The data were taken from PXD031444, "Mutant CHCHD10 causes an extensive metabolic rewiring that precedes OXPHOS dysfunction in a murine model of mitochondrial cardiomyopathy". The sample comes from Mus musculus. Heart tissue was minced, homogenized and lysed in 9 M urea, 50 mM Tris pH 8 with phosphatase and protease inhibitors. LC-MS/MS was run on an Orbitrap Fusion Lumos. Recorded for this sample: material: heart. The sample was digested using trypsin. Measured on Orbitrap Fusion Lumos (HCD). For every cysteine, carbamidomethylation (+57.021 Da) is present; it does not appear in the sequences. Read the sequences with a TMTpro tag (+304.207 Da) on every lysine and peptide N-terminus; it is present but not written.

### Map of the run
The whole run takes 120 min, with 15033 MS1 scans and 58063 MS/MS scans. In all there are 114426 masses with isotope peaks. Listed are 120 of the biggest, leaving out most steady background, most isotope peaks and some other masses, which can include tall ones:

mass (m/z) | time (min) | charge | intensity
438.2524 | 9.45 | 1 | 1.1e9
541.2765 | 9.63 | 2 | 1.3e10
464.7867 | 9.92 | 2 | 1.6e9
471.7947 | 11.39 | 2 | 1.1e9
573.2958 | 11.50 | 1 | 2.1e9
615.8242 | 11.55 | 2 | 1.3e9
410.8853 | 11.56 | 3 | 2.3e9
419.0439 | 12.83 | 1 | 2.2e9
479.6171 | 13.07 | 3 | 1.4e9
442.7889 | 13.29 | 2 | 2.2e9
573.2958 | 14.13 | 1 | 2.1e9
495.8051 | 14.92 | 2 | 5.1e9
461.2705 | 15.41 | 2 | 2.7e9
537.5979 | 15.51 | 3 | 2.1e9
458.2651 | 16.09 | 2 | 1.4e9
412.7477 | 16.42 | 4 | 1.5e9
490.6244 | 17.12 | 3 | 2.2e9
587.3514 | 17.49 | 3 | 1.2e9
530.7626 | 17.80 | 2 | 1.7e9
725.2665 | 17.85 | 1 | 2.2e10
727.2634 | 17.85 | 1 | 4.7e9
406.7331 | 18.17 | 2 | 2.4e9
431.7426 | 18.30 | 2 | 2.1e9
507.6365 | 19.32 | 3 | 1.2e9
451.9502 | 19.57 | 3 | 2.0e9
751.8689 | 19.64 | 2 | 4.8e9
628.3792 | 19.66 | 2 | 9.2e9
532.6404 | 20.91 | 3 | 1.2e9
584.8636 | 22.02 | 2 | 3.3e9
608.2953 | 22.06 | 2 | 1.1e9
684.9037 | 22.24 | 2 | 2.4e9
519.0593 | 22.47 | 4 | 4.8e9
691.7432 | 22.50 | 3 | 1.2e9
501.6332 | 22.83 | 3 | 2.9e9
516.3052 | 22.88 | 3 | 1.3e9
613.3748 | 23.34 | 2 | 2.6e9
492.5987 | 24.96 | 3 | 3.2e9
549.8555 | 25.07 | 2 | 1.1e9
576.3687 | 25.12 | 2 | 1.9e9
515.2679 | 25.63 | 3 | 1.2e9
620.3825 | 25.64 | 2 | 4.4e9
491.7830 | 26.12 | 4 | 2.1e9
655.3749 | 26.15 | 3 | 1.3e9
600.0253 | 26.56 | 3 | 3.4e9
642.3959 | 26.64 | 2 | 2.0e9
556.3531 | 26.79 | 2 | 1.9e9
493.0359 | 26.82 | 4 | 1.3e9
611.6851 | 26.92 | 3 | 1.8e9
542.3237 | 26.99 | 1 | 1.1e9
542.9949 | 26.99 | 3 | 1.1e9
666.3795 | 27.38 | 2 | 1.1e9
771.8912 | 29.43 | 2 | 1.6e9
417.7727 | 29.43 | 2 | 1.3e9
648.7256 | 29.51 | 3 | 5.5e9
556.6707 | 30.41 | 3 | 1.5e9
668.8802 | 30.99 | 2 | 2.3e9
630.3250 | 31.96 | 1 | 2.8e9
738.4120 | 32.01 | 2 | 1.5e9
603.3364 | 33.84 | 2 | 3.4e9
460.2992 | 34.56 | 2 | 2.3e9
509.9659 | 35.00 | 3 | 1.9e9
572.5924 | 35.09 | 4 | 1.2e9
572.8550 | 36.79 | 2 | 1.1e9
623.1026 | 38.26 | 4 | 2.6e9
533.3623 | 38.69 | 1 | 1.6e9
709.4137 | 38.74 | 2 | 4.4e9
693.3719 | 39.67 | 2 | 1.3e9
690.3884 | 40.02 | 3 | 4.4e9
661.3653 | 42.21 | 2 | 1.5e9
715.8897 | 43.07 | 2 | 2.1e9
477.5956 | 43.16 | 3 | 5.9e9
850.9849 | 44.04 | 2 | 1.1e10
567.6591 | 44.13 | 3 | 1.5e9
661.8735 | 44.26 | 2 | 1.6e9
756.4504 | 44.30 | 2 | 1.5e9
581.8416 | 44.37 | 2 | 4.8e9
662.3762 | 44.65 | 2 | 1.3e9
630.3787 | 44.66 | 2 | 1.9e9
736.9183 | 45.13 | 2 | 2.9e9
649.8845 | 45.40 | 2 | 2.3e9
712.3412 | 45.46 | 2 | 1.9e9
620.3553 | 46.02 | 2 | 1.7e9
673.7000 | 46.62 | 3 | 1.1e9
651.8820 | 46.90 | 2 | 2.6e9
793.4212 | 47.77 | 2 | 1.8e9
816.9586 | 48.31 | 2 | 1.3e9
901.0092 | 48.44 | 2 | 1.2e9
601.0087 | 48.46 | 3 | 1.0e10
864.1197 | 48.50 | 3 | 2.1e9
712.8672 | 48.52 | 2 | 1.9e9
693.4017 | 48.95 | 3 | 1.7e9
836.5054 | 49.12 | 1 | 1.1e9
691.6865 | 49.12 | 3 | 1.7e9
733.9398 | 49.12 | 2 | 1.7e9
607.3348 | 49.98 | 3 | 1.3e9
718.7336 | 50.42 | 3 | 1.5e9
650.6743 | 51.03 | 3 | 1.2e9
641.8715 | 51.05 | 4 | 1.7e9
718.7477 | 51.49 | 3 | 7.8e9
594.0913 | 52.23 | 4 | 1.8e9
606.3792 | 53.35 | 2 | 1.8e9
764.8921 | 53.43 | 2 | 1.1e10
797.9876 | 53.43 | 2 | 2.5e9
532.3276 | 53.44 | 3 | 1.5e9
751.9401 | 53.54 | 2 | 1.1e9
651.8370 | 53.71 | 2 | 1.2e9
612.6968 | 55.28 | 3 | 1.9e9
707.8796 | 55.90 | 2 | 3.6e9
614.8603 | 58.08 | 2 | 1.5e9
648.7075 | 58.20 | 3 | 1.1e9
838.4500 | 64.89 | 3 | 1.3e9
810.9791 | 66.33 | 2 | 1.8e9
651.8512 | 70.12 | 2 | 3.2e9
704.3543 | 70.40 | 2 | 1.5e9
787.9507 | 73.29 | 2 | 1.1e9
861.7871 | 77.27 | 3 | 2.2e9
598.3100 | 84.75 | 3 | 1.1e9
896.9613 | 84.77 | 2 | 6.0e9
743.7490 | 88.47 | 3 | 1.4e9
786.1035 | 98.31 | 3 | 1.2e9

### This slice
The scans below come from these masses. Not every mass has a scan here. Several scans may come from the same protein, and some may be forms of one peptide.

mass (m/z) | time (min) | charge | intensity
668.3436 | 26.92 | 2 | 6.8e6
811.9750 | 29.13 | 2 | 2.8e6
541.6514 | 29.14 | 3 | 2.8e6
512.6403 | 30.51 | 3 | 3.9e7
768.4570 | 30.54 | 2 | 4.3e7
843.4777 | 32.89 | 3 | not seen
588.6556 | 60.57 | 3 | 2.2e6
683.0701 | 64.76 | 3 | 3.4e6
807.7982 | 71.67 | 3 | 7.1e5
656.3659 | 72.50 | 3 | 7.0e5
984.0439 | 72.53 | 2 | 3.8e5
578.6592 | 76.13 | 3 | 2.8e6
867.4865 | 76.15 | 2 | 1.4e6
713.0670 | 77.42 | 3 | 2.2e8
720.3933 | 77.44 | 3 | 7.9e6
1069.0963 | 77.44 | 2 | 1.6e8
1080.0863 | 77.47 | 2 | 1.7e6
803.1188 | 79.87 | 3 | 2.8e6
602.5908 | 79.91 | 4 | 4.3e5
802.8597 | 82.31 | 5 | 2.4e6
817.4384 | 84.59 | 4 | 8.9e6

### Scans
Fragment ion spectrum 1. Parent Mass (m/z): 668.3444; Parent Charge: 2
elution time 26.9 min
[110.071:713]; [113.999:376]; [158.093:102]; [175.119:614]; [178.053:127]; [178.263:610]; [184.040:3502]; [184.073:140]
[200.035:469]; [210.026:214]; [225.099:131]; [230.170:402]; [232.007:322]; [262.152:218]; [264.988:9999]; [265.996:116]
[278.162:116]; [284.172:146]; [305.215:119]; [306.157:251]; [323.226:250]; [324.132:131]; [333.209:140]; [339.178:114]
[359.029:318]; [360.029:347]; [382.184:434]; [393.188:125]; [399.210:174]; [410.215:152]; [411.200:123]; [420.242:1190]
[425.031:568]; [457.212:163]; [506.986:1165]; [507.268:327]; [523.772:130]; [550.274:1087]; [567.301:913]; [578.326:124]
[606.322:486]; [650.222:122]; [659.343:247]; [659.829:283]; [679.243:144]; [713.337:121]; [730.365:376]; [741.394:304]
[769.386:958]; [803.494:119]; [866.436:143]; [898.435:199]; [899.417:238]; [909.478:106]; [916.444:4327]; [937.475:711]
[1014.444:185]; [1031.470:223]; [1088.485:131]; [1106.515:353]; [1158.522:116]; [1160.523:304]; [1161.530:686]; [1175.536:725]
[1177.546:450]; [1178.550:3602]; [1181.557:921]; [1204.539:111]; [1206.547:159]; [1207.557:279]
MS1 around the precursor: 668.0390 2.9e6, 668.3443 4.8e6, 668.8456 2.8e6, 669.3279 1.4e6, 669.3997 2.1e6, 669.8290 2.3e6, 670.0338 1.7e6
Peptide matches:
1. DWYPAHSR (confidence 0.99)
From: Heat shock protein beta-1 (Hspb1, P14602)
Fragment annotation: 110.071 immonium H, 158.093 y1-NH3, 175.119 y1, 262.152 y2, 305.215 whole tag, 306.157 internal PAH, 382.184 y3-NH3, 393.188 internal PAHS, 399.210 y3, 420.242 b1, 550.274 y5-NH3, 567.301 y5, 578.326 a2, 606.322 b2, 659.343 parent-H2O 2+, 659.829 parent-NH3 2+, 713.337 y6-NH3, 730.365 y6, 741.394 a3, 769.386 b3, 866.436 b4, 898.435 y7-H2O, 899.417 y7-NH3, 909.478 a5, 916.444 y7, 937.475 b5

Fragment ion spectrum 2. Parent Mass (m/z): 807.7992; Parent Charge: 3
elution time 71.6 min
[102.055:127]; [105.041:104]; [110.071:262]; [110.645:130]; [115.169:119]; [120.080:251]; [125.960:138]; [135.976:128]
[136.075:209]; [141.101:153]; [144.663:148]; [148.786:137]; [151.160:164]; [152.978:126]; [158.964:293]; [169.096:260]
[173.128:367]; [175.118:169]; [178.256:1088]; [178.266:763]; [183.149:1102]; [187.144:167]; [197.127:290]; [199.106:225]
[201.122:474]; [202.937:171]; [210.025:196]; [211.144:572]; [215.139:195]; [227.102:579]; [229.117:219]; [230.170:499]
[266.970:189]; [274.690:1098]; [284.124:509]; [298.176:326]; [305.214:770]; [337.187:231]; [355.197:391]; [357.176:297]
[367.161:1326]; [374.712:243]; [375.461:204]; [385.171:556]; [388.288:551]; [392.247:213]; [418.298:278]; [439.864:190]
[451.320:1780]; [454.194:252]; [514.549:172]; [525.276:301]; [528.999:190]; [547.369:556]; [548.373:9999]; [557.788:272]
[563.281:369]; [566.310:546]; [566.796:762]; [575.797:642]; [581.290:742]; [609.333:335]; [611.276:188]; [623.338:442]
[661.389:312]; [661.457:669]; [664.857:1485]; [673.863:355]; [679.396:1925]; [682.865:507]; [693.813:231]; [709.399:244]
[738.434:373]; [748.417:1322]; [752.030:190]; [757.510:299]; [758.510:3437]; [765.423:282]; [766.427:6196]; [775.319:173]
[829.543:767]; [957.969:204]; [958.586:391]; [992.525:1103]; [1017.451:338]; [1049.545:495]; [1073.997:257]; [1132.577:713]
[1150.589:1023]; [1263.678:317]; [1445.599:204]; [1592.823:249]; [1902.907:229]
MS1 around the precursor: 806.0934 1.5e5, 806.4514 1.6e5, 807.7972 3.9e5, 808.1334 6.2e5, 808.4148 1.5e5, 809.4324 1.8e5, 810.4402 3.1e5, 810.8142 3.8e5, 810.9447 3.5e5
Peptide matches:
1. SSSLSPEGTLTVEAPLPK (confidence 0.99)
From: Heat shock protein beta-1 (Hspb1, P14602)
Fragment annotation: 102.055 immonium E, 141.101 internal AP-CO, 169.096 internal AP, 173.128 internal SL-CO, 183.149 internal PL-CO, 187.144 internal TL-CO, 197.127 internal TL-H2O, 199.106 internal PE-CO, 201.122 internal SL, 211.144 internal PL, 215.139 internal TL, 227.102 internal PE, 229.117 internal VE, 274.690 y2 2+, 284.124 internal PEG, 298.176 internal LSP, 305.214 whole tag, 385.171 internal PEGT, 392.247 b1, 451.320 y1, 548.373 y2, 566.310 b3, 661.389 b4-H2O, 661.457 y3, 679.396 b4, 738.434 a5, 748.417 b5-H2O, 758.510 y4, 766.427 b5, 829.543 y5, 958.586 y6, 992.525 b7, 1049.545 b8, 1132.577 b9-H2O, 1150.589 b9, 1263.678 b10, 1592.823 b13

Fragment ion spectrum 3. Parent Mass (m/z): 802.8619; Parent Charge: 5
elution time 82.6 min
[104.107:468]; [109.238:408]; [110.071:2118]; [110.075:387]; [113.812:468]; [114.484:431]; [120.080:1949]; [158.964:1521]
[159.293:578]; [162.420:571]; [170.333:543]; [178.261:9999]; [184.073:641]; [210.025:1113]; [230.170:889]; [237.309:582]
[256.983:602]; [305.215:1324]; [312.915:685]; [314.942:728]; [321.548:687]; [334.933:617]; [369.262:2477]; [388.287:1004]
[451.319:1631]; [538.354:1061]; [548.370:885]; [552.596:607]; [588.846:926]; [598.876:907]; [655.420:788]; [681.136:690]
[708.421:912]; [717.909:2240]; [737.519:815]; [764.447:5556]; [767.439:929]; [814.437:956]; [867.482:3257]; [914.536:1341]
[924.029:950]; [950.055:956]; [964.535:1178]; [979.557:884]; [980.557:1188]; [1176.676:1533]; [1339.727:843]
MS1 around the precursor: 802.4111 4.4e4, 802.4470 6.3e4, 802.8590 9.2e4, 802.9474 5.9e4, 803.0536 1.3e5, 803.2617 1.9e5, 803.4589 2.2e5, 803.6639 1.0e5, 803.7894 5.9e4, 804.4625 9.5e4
Peptide matches:
1. KPLQEDDVAEIQHAEEFLIKPESK (confidence 0.99)
From: H/ACA ribonucleoprotein complex subunit DKC1 (Dkc1, Q9ESX5)
Fragment annotation: 110.071 immonium H, 120.080 immonium F, 305.215 whole tag, 369.262 b1 2+, 451.319 y1, 538.354 y2, 598.876 y5 2+, 655.420 y6 2+, 717.909 b7 2+, 737.519 b1, 764.447 y4, 767.439 b8 2+, 814.437 b16 3+, 867.482 b10 2+, 914.536 y10 2+, 924.029 b11 2+, 950.055 y11 2+, 979.557 b12-NH3 2+

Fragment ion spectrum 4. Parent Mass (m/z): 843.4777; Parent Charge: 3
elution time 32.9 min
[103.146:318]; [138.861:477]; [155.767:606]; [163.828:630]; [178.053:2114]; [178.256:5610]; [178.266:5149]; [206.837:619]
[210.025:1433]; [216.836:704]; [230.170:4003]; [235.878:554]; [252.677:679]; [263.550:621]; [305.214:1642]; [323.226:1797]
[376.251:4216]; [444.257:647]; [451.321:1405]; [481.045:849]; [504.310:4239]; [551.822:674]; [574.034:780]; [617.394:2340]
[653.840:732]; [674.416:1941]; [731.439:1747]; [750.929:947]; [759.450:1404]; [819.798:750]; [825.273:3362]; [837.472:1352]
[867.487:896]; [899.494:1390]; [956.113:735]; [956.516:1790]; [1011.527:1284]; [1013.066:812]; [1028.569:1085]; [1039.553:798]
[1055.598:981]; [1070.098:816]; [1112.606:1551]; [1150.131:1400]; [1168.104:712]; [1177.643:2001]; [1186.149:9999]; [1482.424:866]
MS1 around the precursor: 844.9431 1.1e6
Peptide matches:
1. AQIGGPEAGKSEQ[Deamidated]SGAK (confidence 0.90)
From: Heat shock protein beta-1 (Hspb1, P14602)
Fragment annotation: 305.214 whole tag, 376.251 b1, 451.321 y1, 504.310 b2, 617.394 b3, 674.416 b4, 731.439 b5, 750.929 y9 2+, 759.450 b10 2+, 837.472 parent-H2O 3+, 867.487 b12 2+, 899.494 y12 2+, 956.516 y14 2+, 1011.527 y7, 1013.066 y15 2+, 1028.569 b8, 1039.553 b16 2+

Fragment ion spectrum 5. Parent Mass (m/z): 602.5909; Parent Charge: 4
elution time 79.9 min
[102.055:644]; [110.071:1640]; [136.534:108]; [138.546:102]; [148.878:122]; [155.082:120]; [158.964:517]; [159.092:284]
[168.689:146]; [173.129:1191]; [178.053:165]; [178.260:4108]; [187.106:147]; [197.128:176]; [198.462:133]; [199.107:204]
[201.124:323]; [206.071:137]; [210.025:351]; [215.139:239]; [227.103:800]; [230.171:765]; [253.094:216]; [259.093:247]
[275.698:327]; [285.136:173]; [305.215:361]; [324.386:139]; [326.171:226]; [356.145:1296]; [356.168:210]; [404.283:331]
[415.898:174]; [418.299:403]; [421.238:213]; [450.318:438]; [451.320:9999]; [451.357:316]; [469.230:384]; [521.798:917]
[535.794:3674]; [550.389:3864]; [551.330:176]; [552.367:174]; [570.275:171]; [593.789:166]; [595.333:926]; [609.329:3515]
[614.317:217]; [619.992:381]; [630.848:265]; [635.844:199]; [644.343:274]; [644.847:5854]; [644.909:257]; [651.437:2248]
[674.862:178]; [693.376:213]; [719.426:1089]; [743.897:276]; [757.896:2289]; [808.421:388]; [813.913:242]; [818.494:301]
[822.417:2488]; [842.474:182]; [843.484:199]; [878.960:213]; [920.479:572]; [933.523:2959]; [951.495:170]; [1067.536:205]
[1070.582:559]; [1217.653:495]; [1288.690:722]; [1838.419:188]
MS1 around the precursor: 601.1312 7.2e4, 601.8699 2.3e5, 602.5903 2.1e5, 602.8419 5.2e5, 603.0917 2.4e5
Peptide matches:
1. VSLDVN[Deamidated]HFAPEELTVK (confidence 0.99)
From: Heat shock protein beta-1 (Hspb1, P14602)
Fragment annotation: 102.055 immonium E, 110.071 immonium H, 173.129 internal SL-CO, 197.128 internal LT-H2O, 199.107 internal PE-CO, 201.124 internal SL, 215.139 internal LT, 227.103 internal PE, 253.094 internal N[Deamidated]H, 259.093 internal EE, 275.698 y2 2+, 285.136 internal HF, 305.215 whole tag, 356.145 internal PEE, 404.283 b1, 451.320 y1, 469.230 internal PEEL, 535.794 b7 2+, 550.389 y2, 551.330 y7-H2O 2+, 570.275 internal PEELT, 609.329 b8 2+, 635.844 b9-H2O 2+, 644.847 b9 2+, 651.437 y3, 693.376 b10 2+, 719.426 b4, 757.896 b11 2+, 818.494 b5, 822.417 b12 2+, 878.960 b13 2+, 920.479 b14-H2O 2+, 933.523 b6, 1070.582 b7, 1217.653 b8, 1288.690 b9

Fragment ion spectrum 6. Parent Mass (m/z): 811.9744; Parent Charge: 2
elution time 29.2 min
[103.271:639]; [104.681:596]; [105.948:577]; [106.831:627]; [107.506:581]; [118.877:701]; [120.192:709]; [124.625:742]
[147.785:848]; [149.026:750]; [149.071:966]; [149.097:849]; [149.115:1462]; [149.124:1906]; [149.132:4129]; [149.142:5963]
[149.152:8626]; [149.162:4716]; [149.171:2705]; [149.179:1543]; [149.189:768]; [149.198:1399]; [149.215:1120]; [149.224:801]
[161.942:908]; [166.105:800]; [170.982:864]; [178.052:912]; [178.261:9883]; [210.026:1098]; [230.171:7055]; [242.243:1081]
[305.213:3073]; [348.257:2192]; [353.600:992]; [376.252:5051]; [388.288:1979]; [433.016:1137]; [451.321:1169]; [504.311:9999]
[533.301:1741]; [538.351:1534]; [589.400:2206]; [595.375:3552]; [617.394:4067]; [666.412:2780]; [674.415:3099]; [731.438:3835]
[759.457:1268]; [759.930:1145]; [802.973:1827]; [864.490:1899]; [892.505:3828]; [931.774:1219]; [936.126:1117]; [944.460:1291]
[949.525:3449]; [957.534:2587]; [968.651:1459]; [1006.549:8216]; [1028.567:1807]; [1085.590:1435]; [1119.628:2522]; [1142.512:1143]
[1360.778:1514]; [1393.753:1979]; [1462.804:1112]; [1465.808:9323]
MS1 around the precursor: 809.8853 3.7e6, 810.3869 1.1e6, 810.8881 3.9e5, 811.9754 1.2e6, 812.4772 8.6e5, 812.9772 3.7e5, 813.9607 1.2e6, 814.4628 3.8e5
Against scan 4, the neutral mass is about 905.48 Da lighter. Recurring here: that scan's b1, b2, b3, b4, b5, b8 and b10 2+.
Peptide matches:
1. AQIGGPEAGKS (confidence 0.99)
From: Heat shock protein beta-1 (Hspb1, P14602)
Fragment annotation: 305.213 whole tag, 348.257 a1, 376.252 b1, 504.311 b2, 538.351 y2, 589.400 a3, 595.375 y3, 617.394 b3, 666.412 y4, 674.415 b4, 731.438 b5, 759.457 b10 2+, 802.973 parent-H2O 2+, 892.505 y6, 949.525 y7, 957.534 b7, 1006.549 y8, 1028.567 b8, 1085.590 b9, 1119.628 y9

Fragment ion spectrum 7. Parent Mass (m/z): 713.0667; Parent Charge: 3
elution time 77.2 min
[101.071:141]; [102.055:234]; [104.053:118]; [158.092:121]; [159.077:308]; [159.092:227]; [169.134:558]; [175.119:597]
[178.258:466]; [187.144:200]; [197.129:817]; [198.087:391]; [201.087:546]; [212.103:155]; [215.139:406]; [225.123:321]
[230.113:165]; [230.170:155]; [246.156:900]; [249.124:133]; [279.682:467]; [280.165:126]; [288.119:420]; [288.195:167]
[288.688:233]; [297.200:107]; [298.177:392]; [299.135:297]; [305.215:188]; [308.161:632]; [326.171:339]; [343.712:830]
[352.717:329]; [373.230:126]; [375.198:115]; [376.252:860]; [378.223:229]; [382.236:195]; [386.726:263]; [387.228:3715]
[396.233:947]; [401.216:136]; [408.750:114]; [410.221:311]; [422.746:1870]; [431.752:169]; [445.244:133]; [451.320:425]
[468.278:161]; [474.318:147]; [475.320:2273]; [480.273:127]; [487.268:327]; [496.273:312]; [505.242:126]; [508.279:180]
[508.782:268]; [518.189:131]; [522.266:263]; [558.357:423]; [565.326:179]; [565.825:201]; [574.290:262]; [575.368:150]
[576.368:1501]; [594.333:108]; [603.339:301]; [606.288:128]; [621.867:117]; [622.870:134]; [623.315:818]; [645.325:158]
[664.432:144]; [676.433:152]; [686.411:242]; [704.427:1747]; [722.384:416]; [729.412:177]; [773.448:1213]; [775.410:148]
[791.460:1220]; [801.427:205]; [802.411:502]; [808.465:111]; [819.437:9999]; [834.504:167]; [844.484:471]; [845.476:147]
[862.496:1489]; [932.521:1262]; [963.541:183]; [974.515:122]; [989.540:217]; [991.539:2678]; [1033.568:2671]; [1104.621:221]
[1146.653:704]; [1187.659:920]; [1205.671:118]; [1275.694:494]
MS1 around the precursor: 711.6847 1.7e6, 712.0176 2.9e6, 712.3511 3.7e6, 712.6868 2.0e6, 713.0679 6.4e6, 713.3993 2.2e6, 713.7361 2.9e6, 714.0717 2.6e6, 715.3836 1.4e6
Peptide matches:
1. AVTQSAEITIPVTFEAR (confidence 0.99)
From: Heat shock protein beta-1 (Hspb1, P14602)
Fragment annotation: 101.071 immonium Q, 102.055 immonium E, 158.092 y1-NH3, 159.077 internal SA, 169.134 internal PV-CO, 175.119 y1, 187.144 internal IT-CO, 197.129 internal PV, 201.087 internal AE, 212.103 internal TQ-H2O, 215.139 internal IT, 230.113 internal TQ, 246.156 y2, 249.124 internal TF, 280.165 internal PVT-H2O, 288.119 internal SAE, 298.177 internal PVT, 305.215 whole tag, 375.198 y3, 376.252 b1, 401.216 y7-H2O 2+, 410.221 y7 2+, 445.244 internal PVTF, 475.320 b2, 505.242 y4-NH3, 508.279 y9-H2O 2+, 522.266 y4, 558.357 b3-H2O, 574.290 internal PVTFE, 576.368 b3, 606.288 y5-NH3, 623.315 y5, 645.325 internal PVTFEA, 676.433 a4, 686.411 b4-H2O, 704.427 b4, 722.384 y6, 773.448 b5-H2O, 791.460 b5, 801.427 y7-H2O, 802.411 y7-NH3, 819.437 y7, 834.504 a6, 844.484 b6-H2O, 845.476 b6-NH3, 862.496 b6, 932.521 y8, 963.541 a7, 974.515 b7-NH3, 991.539 b7, 1033.568 y9, 1104.621 b8, 1146.653 y10, 1187.659 b9-H2O, 1205.671 b9, 1275.694 y11

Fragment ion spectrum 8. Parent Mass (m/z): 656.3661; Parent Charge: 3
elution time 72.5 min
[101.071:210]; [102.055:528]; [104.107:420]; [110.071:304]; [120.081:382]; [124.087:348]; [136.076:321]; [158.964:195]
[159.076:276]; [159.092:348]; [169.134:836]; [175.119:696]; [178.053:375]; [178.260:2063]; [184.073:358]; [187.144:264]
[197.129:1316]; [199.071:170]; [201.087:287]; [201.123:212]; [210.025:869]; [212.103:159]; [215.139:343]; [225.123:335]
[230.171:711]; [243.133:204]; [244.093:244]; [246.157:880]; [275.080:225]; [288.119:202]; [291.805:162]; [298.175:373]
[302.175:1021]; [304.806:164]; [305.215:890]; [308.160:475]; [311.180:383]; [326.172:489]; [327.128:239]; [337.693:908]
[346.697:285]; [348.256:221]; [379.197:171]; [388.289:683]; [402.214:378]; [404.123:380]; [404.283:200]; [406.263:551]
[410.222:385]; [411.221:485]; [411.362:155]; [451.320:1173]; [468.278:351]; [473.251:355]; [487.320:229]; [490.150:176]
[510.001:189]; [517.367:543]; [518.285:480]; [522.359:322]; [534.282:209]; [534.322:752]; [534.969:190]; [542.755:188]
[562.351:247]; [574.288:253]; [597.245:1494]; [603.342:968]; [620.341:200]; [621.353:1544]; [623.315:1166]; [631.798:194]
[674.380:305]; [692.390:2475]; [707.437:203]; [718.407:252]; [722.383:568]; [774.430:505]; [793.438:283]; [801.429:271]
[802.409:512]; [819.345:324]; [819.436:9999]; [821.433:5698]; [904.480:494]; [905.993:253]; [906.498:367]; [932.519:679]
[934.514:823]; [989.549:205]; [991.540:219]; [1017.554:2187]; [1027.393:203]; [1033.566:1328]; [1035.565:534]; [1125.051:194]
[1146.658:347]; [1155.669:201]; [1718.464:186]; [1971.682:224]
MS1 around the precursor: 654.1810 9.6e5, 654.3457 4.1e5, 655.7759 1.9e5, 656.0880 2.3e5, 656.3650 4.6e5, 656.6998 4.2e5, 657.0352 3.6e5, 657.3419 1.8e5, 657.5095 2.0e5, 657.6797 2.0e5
Relative to scan 7, this peptide measures about 170.10 Da lighter. The peaks in common include scan 7's y2, y5, y6, y7, y7 2+, y8, y9 and y10. Shifted by that mass: scan 7's b3 to 406.263 (b1 here), b4 to 534.322 (b2 here), b5 to 621.353 (b3 here), b6 to 692.390 (b4 here), b7 to 821.433 (b5 here).
Peptide matches:
1. TQSAEITIPVTFEAR (confidence 0.99)
From: Heat shock protein beta-1 (Hspb1, P14602)
Fragment annotation: 101.071 immonium Q, 102.055 immonium E, 120.081 immonium F, 159.076 internal SA, 169.134 internal PV-CO, 175.119 y1, 187.144 internal IT-CO, 197.129 internal PV, 201.087 internal AE, 201.123 internal VT, 215.139 internal IT, 225.123 internal EI-H2O, 243.133 internal EI, 246.157 y2, 288.119 internal SAE, 298.175 internal PVT, 305.215 whole tag, 406.263 b1, 410.222 y7 2+, 534.322 b2, 574.288 internal PVTFE, 603.342 b3-H2O, 621.353 b3, 623.315 y5, 674.380 b4-H2O, 692.390 b4, 722.383 y6, 793.438 a5, 801.429 y7-H2O, 802.409 y7-NH3, 819.436 y7, 821.433 b5, 932.519 y8, 934.514 b6, 1017.554 b7-H2O, 1033.566 y9, 1035.565 b7, 1146.658 y10

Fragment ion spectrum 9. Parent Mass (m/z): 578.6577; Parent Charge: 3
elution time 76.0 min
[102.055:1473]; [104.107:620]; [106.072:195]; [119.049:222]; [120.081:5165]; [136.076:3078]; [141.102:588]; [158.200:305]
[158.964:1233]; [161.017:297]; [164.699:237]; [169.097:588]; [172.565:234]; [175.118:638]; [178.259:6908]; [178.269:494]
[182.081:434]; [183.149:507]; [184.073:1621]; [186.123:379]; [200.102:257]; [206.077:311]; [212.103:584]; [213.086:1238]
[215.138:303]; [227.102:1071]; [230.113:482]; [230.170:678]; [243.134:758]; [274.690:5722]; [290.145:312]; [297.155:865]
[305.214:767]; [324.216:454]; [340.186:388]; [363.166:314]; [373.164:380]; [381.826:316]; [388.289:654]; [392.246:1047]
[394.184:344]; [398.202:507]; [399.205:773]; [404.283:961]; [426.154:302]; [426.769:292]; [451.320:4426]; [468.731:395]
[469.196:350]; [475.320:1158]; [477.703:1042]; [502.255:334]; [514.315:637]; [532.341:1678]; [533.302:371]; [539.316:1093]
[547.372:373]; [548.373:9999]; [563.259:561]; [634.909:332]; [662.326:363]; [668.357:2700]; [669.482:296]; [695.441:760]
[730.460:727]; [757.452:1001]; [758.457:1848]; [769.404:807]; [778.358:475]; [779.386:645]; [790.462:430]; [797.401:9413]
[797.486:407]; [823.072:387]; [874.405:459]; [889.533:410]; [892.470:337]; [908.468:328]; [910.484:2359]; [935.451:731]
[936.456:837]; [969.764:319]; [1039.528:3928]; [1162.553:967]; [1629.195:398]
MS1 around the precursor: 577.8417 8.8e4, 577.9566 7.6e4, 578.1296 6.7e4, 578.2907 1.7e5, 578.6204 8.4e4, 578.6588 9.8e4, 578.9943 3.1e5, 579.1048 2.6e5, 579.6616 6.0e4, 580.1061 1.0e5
Peptide matches:
1. SFEELEFPK (confidence 0.99)
From: Phosphorylase b kinase regulatory subunit beta (Phkb, Q7TSH2)
Fragment annotation: 102.055 immonium E, 120.081 immonium F, 215.138 internal EL-CO, 243.134 internal EL, 274.690 y2 2+, 305.214 whole tag, 392.246 b1, 451.320 y1, 539.316 b2, 548.373 y2, 668.357 b3, 695.441 y3, 769.404 a4, 779.386 b4-H2O, 797.401 b4, 892.470 b5-H2O, 910.484 b5, 1039.528 b6

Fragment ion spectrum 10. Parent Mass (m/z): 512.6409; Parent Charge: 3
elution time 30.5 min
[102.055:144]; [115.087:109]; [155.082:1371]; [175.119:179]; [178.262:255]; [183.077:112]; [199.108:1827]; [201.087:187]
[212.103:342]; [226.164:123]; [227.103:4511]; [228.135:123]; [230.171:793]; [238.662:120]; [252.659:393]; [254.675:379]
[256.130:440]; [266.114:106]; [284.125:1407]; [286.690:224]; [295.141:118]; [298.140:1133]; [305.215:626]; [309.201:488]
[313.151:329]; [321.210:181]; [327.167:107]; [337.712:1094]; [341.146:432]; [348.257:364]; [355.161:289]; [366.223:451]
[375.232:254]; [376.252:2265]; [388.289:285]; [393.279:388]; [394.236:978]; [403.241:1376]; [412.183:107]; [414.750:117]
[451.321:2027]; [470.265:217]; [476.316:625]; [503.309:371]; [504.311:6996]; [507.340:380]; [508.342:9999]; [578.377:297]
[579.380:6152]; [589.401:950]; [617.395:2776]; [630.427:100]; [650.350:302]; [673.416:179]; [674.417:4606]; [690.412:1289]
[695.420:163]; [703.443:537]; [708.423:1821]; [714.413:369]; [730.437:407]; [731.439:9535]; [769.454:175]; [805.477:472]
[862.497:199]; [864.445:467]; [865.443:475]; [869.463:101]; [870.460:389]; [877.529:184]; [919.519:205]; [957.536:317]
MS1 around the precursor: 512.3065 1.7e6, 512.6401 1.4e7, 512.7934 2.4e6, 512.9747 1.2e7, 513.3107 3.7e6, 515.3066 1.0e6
Relative to scan 6, this peptide measures about 87.03 Da lighter. Shared peaks include scan 6's b1, b2, b3, b4, b5 and b7. Moved by the same mass: that scan's y2 to 451.321 (y1 here), y3 to 508.342 (y2 here), y4 to 579.380 (y3 here), y6 to 805.477 (y5 here), y7 to 862.497 (y6 here).
Peptide matches:
1. AQIGGPEAGK (confidence 0.99)
From: Heat shock protein beta-1 (Hspb1, P14602)
Fragment annotation: 102.055 immonium E, 155.082 internal GP, 183.077 internal EA-H2O, 199.108 internal PE-CO, 201.087 internal EA, 212.103 internal GGP, 226.164 y1 2+, 227.103 internal PE, 228.135 internal IGG, 254.675 y2 2+, 266.114 internal GPE-H2O, 284.125 internal GPE, 298.140 internal PEA, 305.215 whole tag, 341.146 internal GGPE, 348.257 a1, 355.161 internal GPEA, 376.252 b1, 394.236 y5-H2O 2+, 403.241 y5 2+, 451.321 y1, 476.316 a2, 504.311 b2, 508.342 y2, 579.380 y3, 589.401 a3, 617.395 b3, 674.417 b4, 690.412 y4-H2O, 703.443 a5, 708.423 y4, 714.413 b5-NH3, 731.439 b5, 805.477 y5, 862.497 y6, 919.519 y7, 957.536 b7

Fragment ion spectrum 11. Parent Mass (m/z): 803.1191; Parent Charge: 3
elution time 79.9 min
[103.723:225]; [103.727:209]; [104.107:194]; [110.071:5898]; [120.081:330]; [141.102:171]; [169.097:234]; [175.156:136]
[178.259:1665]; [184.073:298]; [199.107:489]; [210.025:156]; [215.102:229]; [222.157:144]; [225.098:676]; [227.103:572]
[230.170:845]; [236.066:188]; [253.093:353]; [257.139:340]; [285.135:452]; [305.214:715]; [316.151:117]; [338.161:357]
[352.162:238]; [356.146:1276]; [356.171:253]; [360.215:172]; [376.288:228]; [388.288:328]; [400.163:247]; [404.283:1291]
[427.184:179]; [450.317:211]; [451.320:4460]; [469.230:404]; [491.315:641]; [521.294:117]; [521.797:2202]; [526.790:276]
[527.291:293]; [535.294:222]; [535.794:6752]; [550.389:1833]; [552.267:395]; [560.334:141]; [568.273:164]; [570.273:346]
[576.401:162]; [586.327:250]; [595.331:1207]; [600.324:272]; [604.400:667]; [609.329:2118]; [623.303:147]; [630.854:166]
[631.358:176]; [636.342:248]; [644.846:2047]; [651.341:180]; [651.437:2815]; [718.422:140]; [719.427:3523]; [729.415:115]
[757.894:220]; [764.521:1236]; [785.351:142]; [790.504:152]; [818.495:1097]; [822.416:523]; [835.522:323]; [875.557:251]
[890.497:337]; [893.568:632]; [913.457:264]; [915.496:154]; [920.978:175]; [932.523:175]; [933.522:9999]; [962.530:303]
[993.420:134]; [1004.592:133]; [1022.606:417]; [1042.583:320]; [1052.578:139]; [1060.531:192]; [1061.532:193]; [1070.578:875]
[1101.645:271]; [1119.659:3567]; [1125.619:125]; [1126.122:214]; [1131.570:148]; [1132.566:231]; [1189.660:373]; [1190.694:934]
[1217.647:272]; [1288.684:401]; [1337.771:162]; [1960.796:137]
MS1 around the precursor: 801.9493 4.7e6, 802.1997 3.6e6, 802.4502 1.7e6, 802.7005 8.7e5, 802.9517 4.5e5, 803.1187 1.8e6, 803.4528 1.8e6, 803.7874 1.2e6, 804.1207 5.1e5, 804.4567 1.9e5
Same neutral mass as scan 5, at another charge and at about the same time. The peaks in common include scan 5's b8 2+, b9, b9 2+, b11 2+, b12 2+, y1, y2 and y3.
Peptide matches:
1. VSLDVN[Deamidated]HFAPEELTVK (confidence 0.99)
From: Heat shock protein beta-1 (Hspb1, P14602)
Fragment annotation: 110.071 immonium H, 120.081 immonium F, 141.102 internal AP-CO, 169.097 internal AP, 199.107 internal PE-CO, 215.102 internal DV, 225.098 internal N[Deamidated]H-CO, 227.103 internal PE, 253.093 internal N[Deamidated]H, 257.139 internal HF-CO, 285.135 internal HF, 305.214 whole tag, 316.151 internal SLD, 352.162 internal VN[Deamidated]H, 356.146 internal PEE, 356.171 internal HFA, 376.288 a1, 400.163 internal N[Deamidated]HF, 404.283 b1, 427.184 internal APEE, 451.320 y1, 469.230 internal PEEL, 491.315 b2, 526.790 b7-H2O 2+, 527.291 b7-H2O 2+ 13C, 535.794 b7 2+, 550.389 y2, 560.334 y7 2+, 570.273 internal PEELT, 576.401 a3, 600.324 b8-H2O 2+, 604.400 b3, 609.329 b8 2+, 644.846 b9 2+, 651.437 y3, 719.427 b4, 757.894 b11 2+, 764.521 y4, 790.504 a5, 818.495 b5, 822.416 b12 2+, 875.557 y5-H2O, 893.568 y5, 933.522 b6, 1004.592 y6-H2O, 1022.606 y6, 1042.583 a7, 1052.578 b7-H2O, 1070.578 b7, 1101.645 y7-H2O, 1119.659 y7, 1189.660 a8, 1190.694 y8, 1217.647 b8, 1288.684 b9, 1337.771 y9

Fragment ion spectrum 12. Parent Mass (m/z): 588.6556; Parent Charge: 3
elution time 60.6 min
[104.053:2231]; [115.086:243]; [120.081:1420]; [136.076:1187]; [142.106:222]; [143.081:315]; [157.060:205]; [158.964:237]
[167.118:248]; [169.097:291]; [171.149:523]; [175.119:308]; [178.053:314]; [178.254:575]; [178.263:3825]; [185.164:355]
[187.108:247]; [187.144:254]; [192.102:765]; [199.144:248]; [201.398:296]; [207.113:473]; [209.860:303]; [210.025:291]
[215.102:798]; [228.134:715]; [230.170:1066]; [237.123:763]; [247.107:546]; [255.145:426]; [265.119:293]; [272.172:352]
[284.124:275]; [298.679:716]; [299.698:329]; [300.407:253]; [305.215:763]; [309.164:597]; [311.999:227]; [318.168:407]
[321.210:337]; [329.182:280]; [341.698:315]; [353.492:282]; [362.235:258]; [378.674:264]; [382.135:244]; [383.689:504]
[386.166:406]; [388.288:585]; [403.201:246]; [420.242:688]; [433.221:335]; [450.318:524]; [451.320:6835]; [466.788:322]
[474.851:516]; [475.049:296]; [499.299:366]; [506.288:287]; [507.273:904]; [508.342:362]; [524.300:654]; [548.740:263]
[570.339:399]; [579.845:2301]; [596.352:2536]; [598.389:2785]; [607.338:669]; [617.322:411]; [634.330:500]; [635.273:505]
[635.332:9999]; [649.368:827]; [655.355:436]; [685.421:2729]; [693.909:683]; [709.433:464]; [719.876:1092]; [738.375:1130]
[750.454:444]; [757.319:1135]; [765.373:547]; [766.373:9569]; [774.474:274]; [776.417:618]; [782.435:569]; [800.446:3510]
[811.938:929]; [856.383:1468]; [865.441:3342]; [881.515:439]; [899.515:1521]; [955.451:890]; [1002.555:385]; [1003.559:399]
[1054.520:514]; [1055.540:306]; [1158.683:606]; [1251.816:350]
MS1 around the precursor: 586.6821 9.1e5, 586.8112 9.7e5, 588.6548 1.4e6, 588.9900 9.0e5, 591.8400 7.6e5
Peptide matches:
1. DSQMVVDSFK (confidence 0.99)
From: Formin-binding protein 1-like (Fnbp1l, Q8K012)
Fragment annotation: 104.053 immonium M, 120.081 immonium F, 171.149 internal VV-CO, 187.108 internal VD-CO, 199.144 internal VV, 215.102 internal VD, 299.698 y2 2+, 305.215 whole tag, 420.242 b1, 451.320 y1, 507.273 b2, 598.389 y2, 607.338 a3, 617.322 b3-H2O, 635.332 b3, 685.421 y3, 738.375 a4, 766.373 b4, 782.435 y4-H2O, 800.446 y4, 865.441 b5, 899.515 y5

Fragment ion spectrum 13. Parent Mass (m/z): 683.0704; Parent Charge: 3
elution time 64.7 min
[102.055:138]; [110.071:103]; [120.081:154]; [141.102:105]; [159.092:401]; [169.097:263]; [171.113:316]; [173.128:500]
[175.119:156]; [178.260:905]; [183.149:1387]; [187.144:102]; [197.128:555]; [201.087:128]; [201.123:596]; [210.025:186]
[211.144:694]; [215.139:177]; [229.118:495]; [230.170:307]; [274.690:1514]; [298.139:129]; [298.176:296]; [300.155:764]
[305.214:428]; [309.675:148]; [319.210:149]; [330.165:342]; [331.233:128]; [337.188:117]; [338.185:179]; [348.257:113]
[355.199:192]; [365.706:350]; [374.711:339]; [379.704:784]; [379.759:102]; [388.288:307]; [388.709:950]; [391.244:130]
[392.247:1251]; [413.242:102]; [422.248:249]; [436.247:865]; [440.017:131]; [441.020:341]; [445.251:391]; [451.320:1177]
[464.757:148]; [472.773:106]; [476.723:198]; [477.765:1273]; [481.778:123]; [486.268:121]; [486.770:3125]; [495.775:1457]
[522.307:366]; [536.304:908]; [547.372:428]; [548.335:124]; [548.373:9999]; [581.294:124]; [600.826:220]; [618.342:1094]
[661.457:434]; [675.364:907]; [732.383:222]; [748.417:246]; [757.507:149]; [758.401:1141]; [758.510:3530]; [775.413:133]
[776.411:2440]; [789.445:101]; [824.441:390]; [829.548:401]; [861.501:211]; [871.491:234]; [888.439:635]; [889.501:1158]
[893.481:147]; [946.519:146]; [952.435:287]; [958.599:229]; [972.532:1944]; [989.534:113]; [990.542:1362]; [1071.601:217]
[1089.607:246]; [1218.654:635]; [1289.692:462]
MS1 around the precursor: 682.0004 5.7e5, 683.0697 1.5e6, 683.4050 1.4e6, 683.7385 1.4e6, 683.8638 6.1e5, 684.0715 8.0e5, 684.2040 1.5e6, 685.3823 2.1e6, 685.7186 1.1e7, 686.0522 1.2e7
Compared with scan 2, the neutral mass is about 374.19 Da lighter. Shared peaks include that scan's b1, y1, y2, y2 2+, y3, y4, y5 and y6. Shifted by that mass: scan 2's b7 to 618.342 (b3 here), b8 to 675.364 (b4 here), b9 to 776.411 (b5 here), b10 to 889.501 (b6 here), b13 to 1218.654 (b9 here).
Peptide matches:
1. SPEGTLTVEAPLPK (confidence 0.99)
From: Heat shock protein beta-1 (Hspb1, P14602)
Fragment annotation: 102.055 immonium E, 141.102 internal AP-CO, 169.097 internal AP, 173.128 internal TV-CO, 183.149 internal PL-CO, 187.144 internal TL-CO, 197.128 internal TL-H2O, 201.087 internal EA, 201.123 internal TV, 211.144 internal PL, 215.139 internal TL, 229.118 internal VE, 274.690 y2 2+, 298.139 internal EAP, 300.155 internal VEA, 305.214 whole tag, 330.165 internal TVE, 331.233 y3 2+, 379.759 y4 2+, 392.247 b1, 451.320 y1, 548.373 y2, 618.342 b3, 661.457 y3, 675.364 b4, 748.417 a5, 758.401 b5-H2O, 758.510 y4, 776.411 b5, 829.548 y5, 861.501 a6, 871.491 b6-H2O, 889.501 b6, 958.599 y6, 972.532 b7-H2O, 990.542 b7, 1071.601 b8-H2O, 1089.607 b8, 1218.654 b9, 1289.692 b10

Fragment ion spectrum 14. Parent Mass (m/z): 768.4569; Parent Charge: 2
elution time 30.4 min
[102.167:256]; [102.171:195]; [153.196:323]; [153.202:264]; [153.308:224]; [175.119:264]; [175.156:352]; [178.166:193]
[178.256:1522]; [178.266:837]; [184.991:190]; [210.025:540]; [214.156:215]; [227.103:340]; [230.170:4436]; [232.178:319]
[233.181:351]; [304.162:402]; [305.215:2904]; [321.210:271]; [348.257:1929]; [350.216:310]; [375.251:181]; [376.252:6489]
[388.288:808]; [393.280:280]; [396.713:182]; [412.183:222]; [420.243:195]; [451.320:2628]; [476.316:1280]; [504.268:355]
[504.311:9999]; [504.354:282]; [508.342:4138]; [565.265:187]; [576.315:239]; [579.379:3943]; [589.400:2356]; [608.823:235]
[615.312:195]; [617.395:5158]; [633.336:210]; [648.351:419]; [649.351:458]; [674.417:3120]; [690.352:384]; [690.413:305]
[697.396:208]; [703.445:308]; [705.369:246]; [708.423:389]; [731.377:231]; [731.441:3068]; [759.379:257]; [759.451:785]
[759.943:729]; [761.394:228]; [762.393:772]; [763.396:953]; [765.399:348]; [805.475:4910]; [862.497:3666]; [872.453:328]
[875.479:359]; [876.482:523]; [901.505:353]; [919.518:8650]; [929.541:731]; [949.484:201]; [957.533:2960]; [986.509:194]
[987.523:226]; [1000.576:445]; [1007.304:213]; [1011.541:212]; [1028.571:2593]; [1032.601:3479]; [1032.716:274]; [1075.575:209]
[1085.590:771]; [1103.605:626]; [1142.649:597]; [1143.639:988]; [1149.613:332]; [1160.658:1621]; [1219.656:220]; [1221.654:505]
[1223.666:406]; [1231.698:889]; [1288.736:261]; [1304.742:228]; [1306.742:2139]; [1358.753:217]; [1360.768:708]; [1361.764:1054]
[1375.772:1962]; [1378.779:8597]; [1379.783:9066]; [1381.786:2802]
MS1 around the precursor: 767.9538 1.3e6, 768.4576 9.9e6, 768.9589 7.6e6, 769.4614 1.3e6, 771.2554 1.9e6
The same neutral mass as scan 10, in a different charge state and at about the same time. Shared peaks include scan 10's b7, y1, y2, y3, y4, y5, y6 and y7.
Peptide matches:
1. AQIGGPEAGK (confidence 0.99)
From: Heat shock protein beta-1 (Hspb1, P14602)
Fragment annotation: 227.103 internal PE, 305.215 whole tag, 348.257 a1, 376.252 b1, 451.320 y1, 476.316 a2, 504.311 b2, 508.342 y2, 579.379 y3, 589.400 a3, 617.395 b3, 674.417 b4, 690.413 y4-H2O, 703.445 a5, 708.423 y4, 731.441 b5, 759.451 parent-H2O 2+, 759.943 parent-NH3 2+, 805.475 y5, 862.497 y6, 901.505 y7-H2O, 919.518 y7, 929.541 a7, 957.533 b7, 1000.576 a8, 1011.541 b8-NH3, 1028.571 b8, 1032.601 y8, 1085.590 b9, 1142.649 y9-H2O, 1143.639 y9-NH3, 1160.658 y9

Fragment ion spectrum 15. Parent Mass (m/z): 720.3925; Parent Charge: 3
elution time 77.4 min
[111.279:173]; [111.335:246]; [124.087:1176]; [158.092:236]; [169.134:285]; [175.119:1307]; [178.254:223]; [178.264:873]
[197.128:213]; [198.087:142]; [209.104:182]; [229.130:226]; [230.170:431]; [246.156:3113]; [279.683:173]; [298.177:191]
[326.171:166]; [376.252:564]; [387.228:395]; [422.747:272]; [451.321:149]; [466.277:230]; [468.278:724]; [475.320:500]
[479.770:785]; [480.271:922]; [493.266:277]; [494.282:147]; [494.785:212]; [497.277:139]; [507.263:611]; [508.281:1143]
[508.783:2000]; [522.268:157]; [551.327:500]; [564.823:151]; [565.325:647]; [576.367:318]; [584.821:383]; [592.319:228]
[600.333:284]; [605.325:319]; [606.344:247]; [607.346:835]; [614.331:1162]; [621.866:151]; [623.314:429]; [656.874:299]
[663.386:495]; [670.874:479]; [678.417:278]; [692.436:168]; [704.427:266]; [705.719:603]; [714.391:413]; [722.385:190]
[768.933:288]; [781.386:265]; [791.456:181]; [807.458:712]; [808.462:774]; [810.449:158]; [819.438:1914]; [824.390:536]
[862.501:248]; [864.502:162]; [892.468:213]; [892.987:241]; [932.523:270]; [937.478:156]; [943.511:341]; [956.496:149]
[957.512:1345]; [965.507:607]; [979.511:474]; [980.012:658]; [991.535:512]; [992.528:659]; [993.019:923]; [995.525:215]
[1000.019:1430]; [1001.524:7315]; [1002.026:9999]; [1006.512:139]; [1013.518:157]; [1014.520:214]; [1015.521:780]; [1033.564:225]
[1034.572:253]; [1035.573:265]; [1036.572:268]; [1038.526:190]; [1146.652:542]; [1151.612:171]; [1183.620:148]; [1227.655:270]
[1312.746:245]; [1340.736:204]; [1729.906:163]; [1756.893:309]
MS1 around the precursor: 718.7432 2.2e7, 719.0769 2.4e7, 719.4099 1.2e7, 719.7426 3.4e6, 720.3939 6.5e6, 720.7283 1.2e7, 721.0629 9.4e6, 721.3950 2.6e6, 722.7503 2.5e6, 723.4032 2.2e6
Relative to scan 7, the neutral mass is about 21.98 Da heavier. Recurring here: scan 7's y2, y4, y5, y6, y7, y8, y9 and y10. Shifted by that mass: scan 7's b7 to 1013.518, b9 to 1227.655.
Peptide matches:
1. AVTQSAEITIPVTFEAR + a sodium ion in place of a proton (+21.982 Da) (site open) (confidence 0.90)
From: Heat shock protein beta-1 (Hspb1, P14602)
Fragment annotation: 158.092 y1-NH3, 175.119 y1, 229.130 y2-NH3, 246.156 y2, 298.177 internal PVT, 376.252 b1, 475.320 b2, 508.281 y9-H2O 2+, 522.268 y4, 564.823 y10-H2O 2+, 576.367 b3, 623.314 y5, 704.427 b4, 714.391 parent-H2O 3+, 722.385 y6, 791.456 b5, 819.438 y7, 862.501 b6, 892.468 y16 2+, 932.523 y8, 1013.518 b7, 1033.564 y9, 1034.572 y9 13C, 1035.573 y9 13C2, 1036.572 y9 13C3, 1146.652 y10, 1227.655 b9, 1312.746 a10, 1340.736 b10

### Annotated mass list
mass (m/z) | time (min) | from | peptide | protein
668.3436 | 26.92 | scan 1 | DWYPAHSR | Hspb1
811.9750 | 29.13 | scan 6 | AQIGGPEAGKS | Hspb1
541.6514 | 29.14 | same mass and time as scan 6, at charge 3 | AQIGGPEAGKS | Hspb1
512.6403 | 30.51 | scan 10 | AQIGGPEAGK | Hspb1
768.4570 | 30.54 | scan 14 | AQIGGPEAGK | Hspb1
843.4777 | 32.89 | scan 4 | AQIGGPEAGKSEQ[Deamidated]SGAK | Hspb1
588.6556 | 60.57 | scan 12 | DSQMVVDSFK | Fnbp1l
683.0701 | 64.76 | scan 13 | SPEGTLTVEAPLPK | Hspb1
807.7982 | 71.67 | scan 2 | SSSLSPEGTLTVEAPLPK | Hspb1
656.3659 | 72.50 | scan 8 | TQSAEITIPVTFEAR | Hspb1
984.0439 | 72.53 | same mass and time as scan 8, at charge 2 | TQSAEITIPVTFEAR | Hspb1
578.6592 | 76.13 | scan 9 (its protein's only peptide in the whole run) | SFEELEFPK | Phkb (rests on one peptide)
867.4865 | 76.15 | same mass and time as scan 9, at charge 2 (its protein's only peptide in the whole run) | SFEELEFPK | Phkb (rests on one peptide)
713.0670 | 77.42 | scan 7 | AVTQSAEITIPVTFEAR | Hspb1
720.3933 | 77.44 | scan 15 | AVTQSAEITIPVTFEAR with a sodium ion in place of a proton (+21.982 Da); the site is not settled | Hspb1
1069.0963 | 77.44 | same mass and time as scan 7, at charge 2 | AVTQSAEITIPVTFEAR | Hspb1
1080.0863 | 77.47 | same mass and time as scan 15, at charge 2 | AVTQSAEITIPVTFEAR plus a sodium ion in place of a proton (+21.982 Da), site not determined | Hspb1
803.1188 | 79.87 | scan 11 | VSLDVN[Deamidated]HFAPEELTVK | Hspb1
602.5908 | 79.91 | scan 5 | VSLDVN[Deamidated]HFAPEELTVK | Hspb1
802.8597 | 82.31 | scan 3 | KPLQEDDVAEIQHAEEFLIKPESK | Dkc1
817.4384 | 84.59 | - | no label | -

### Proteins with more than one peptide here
- Scans 1, 2, 4, 5, 6, 7, 8, 10, 11, 13, 14 and 15: 9 peptides of Heat shock protein beta-1 (Hspb1, P14602). These scans cover residues 21-28, 101-116 and 158-209 of its 209 residues.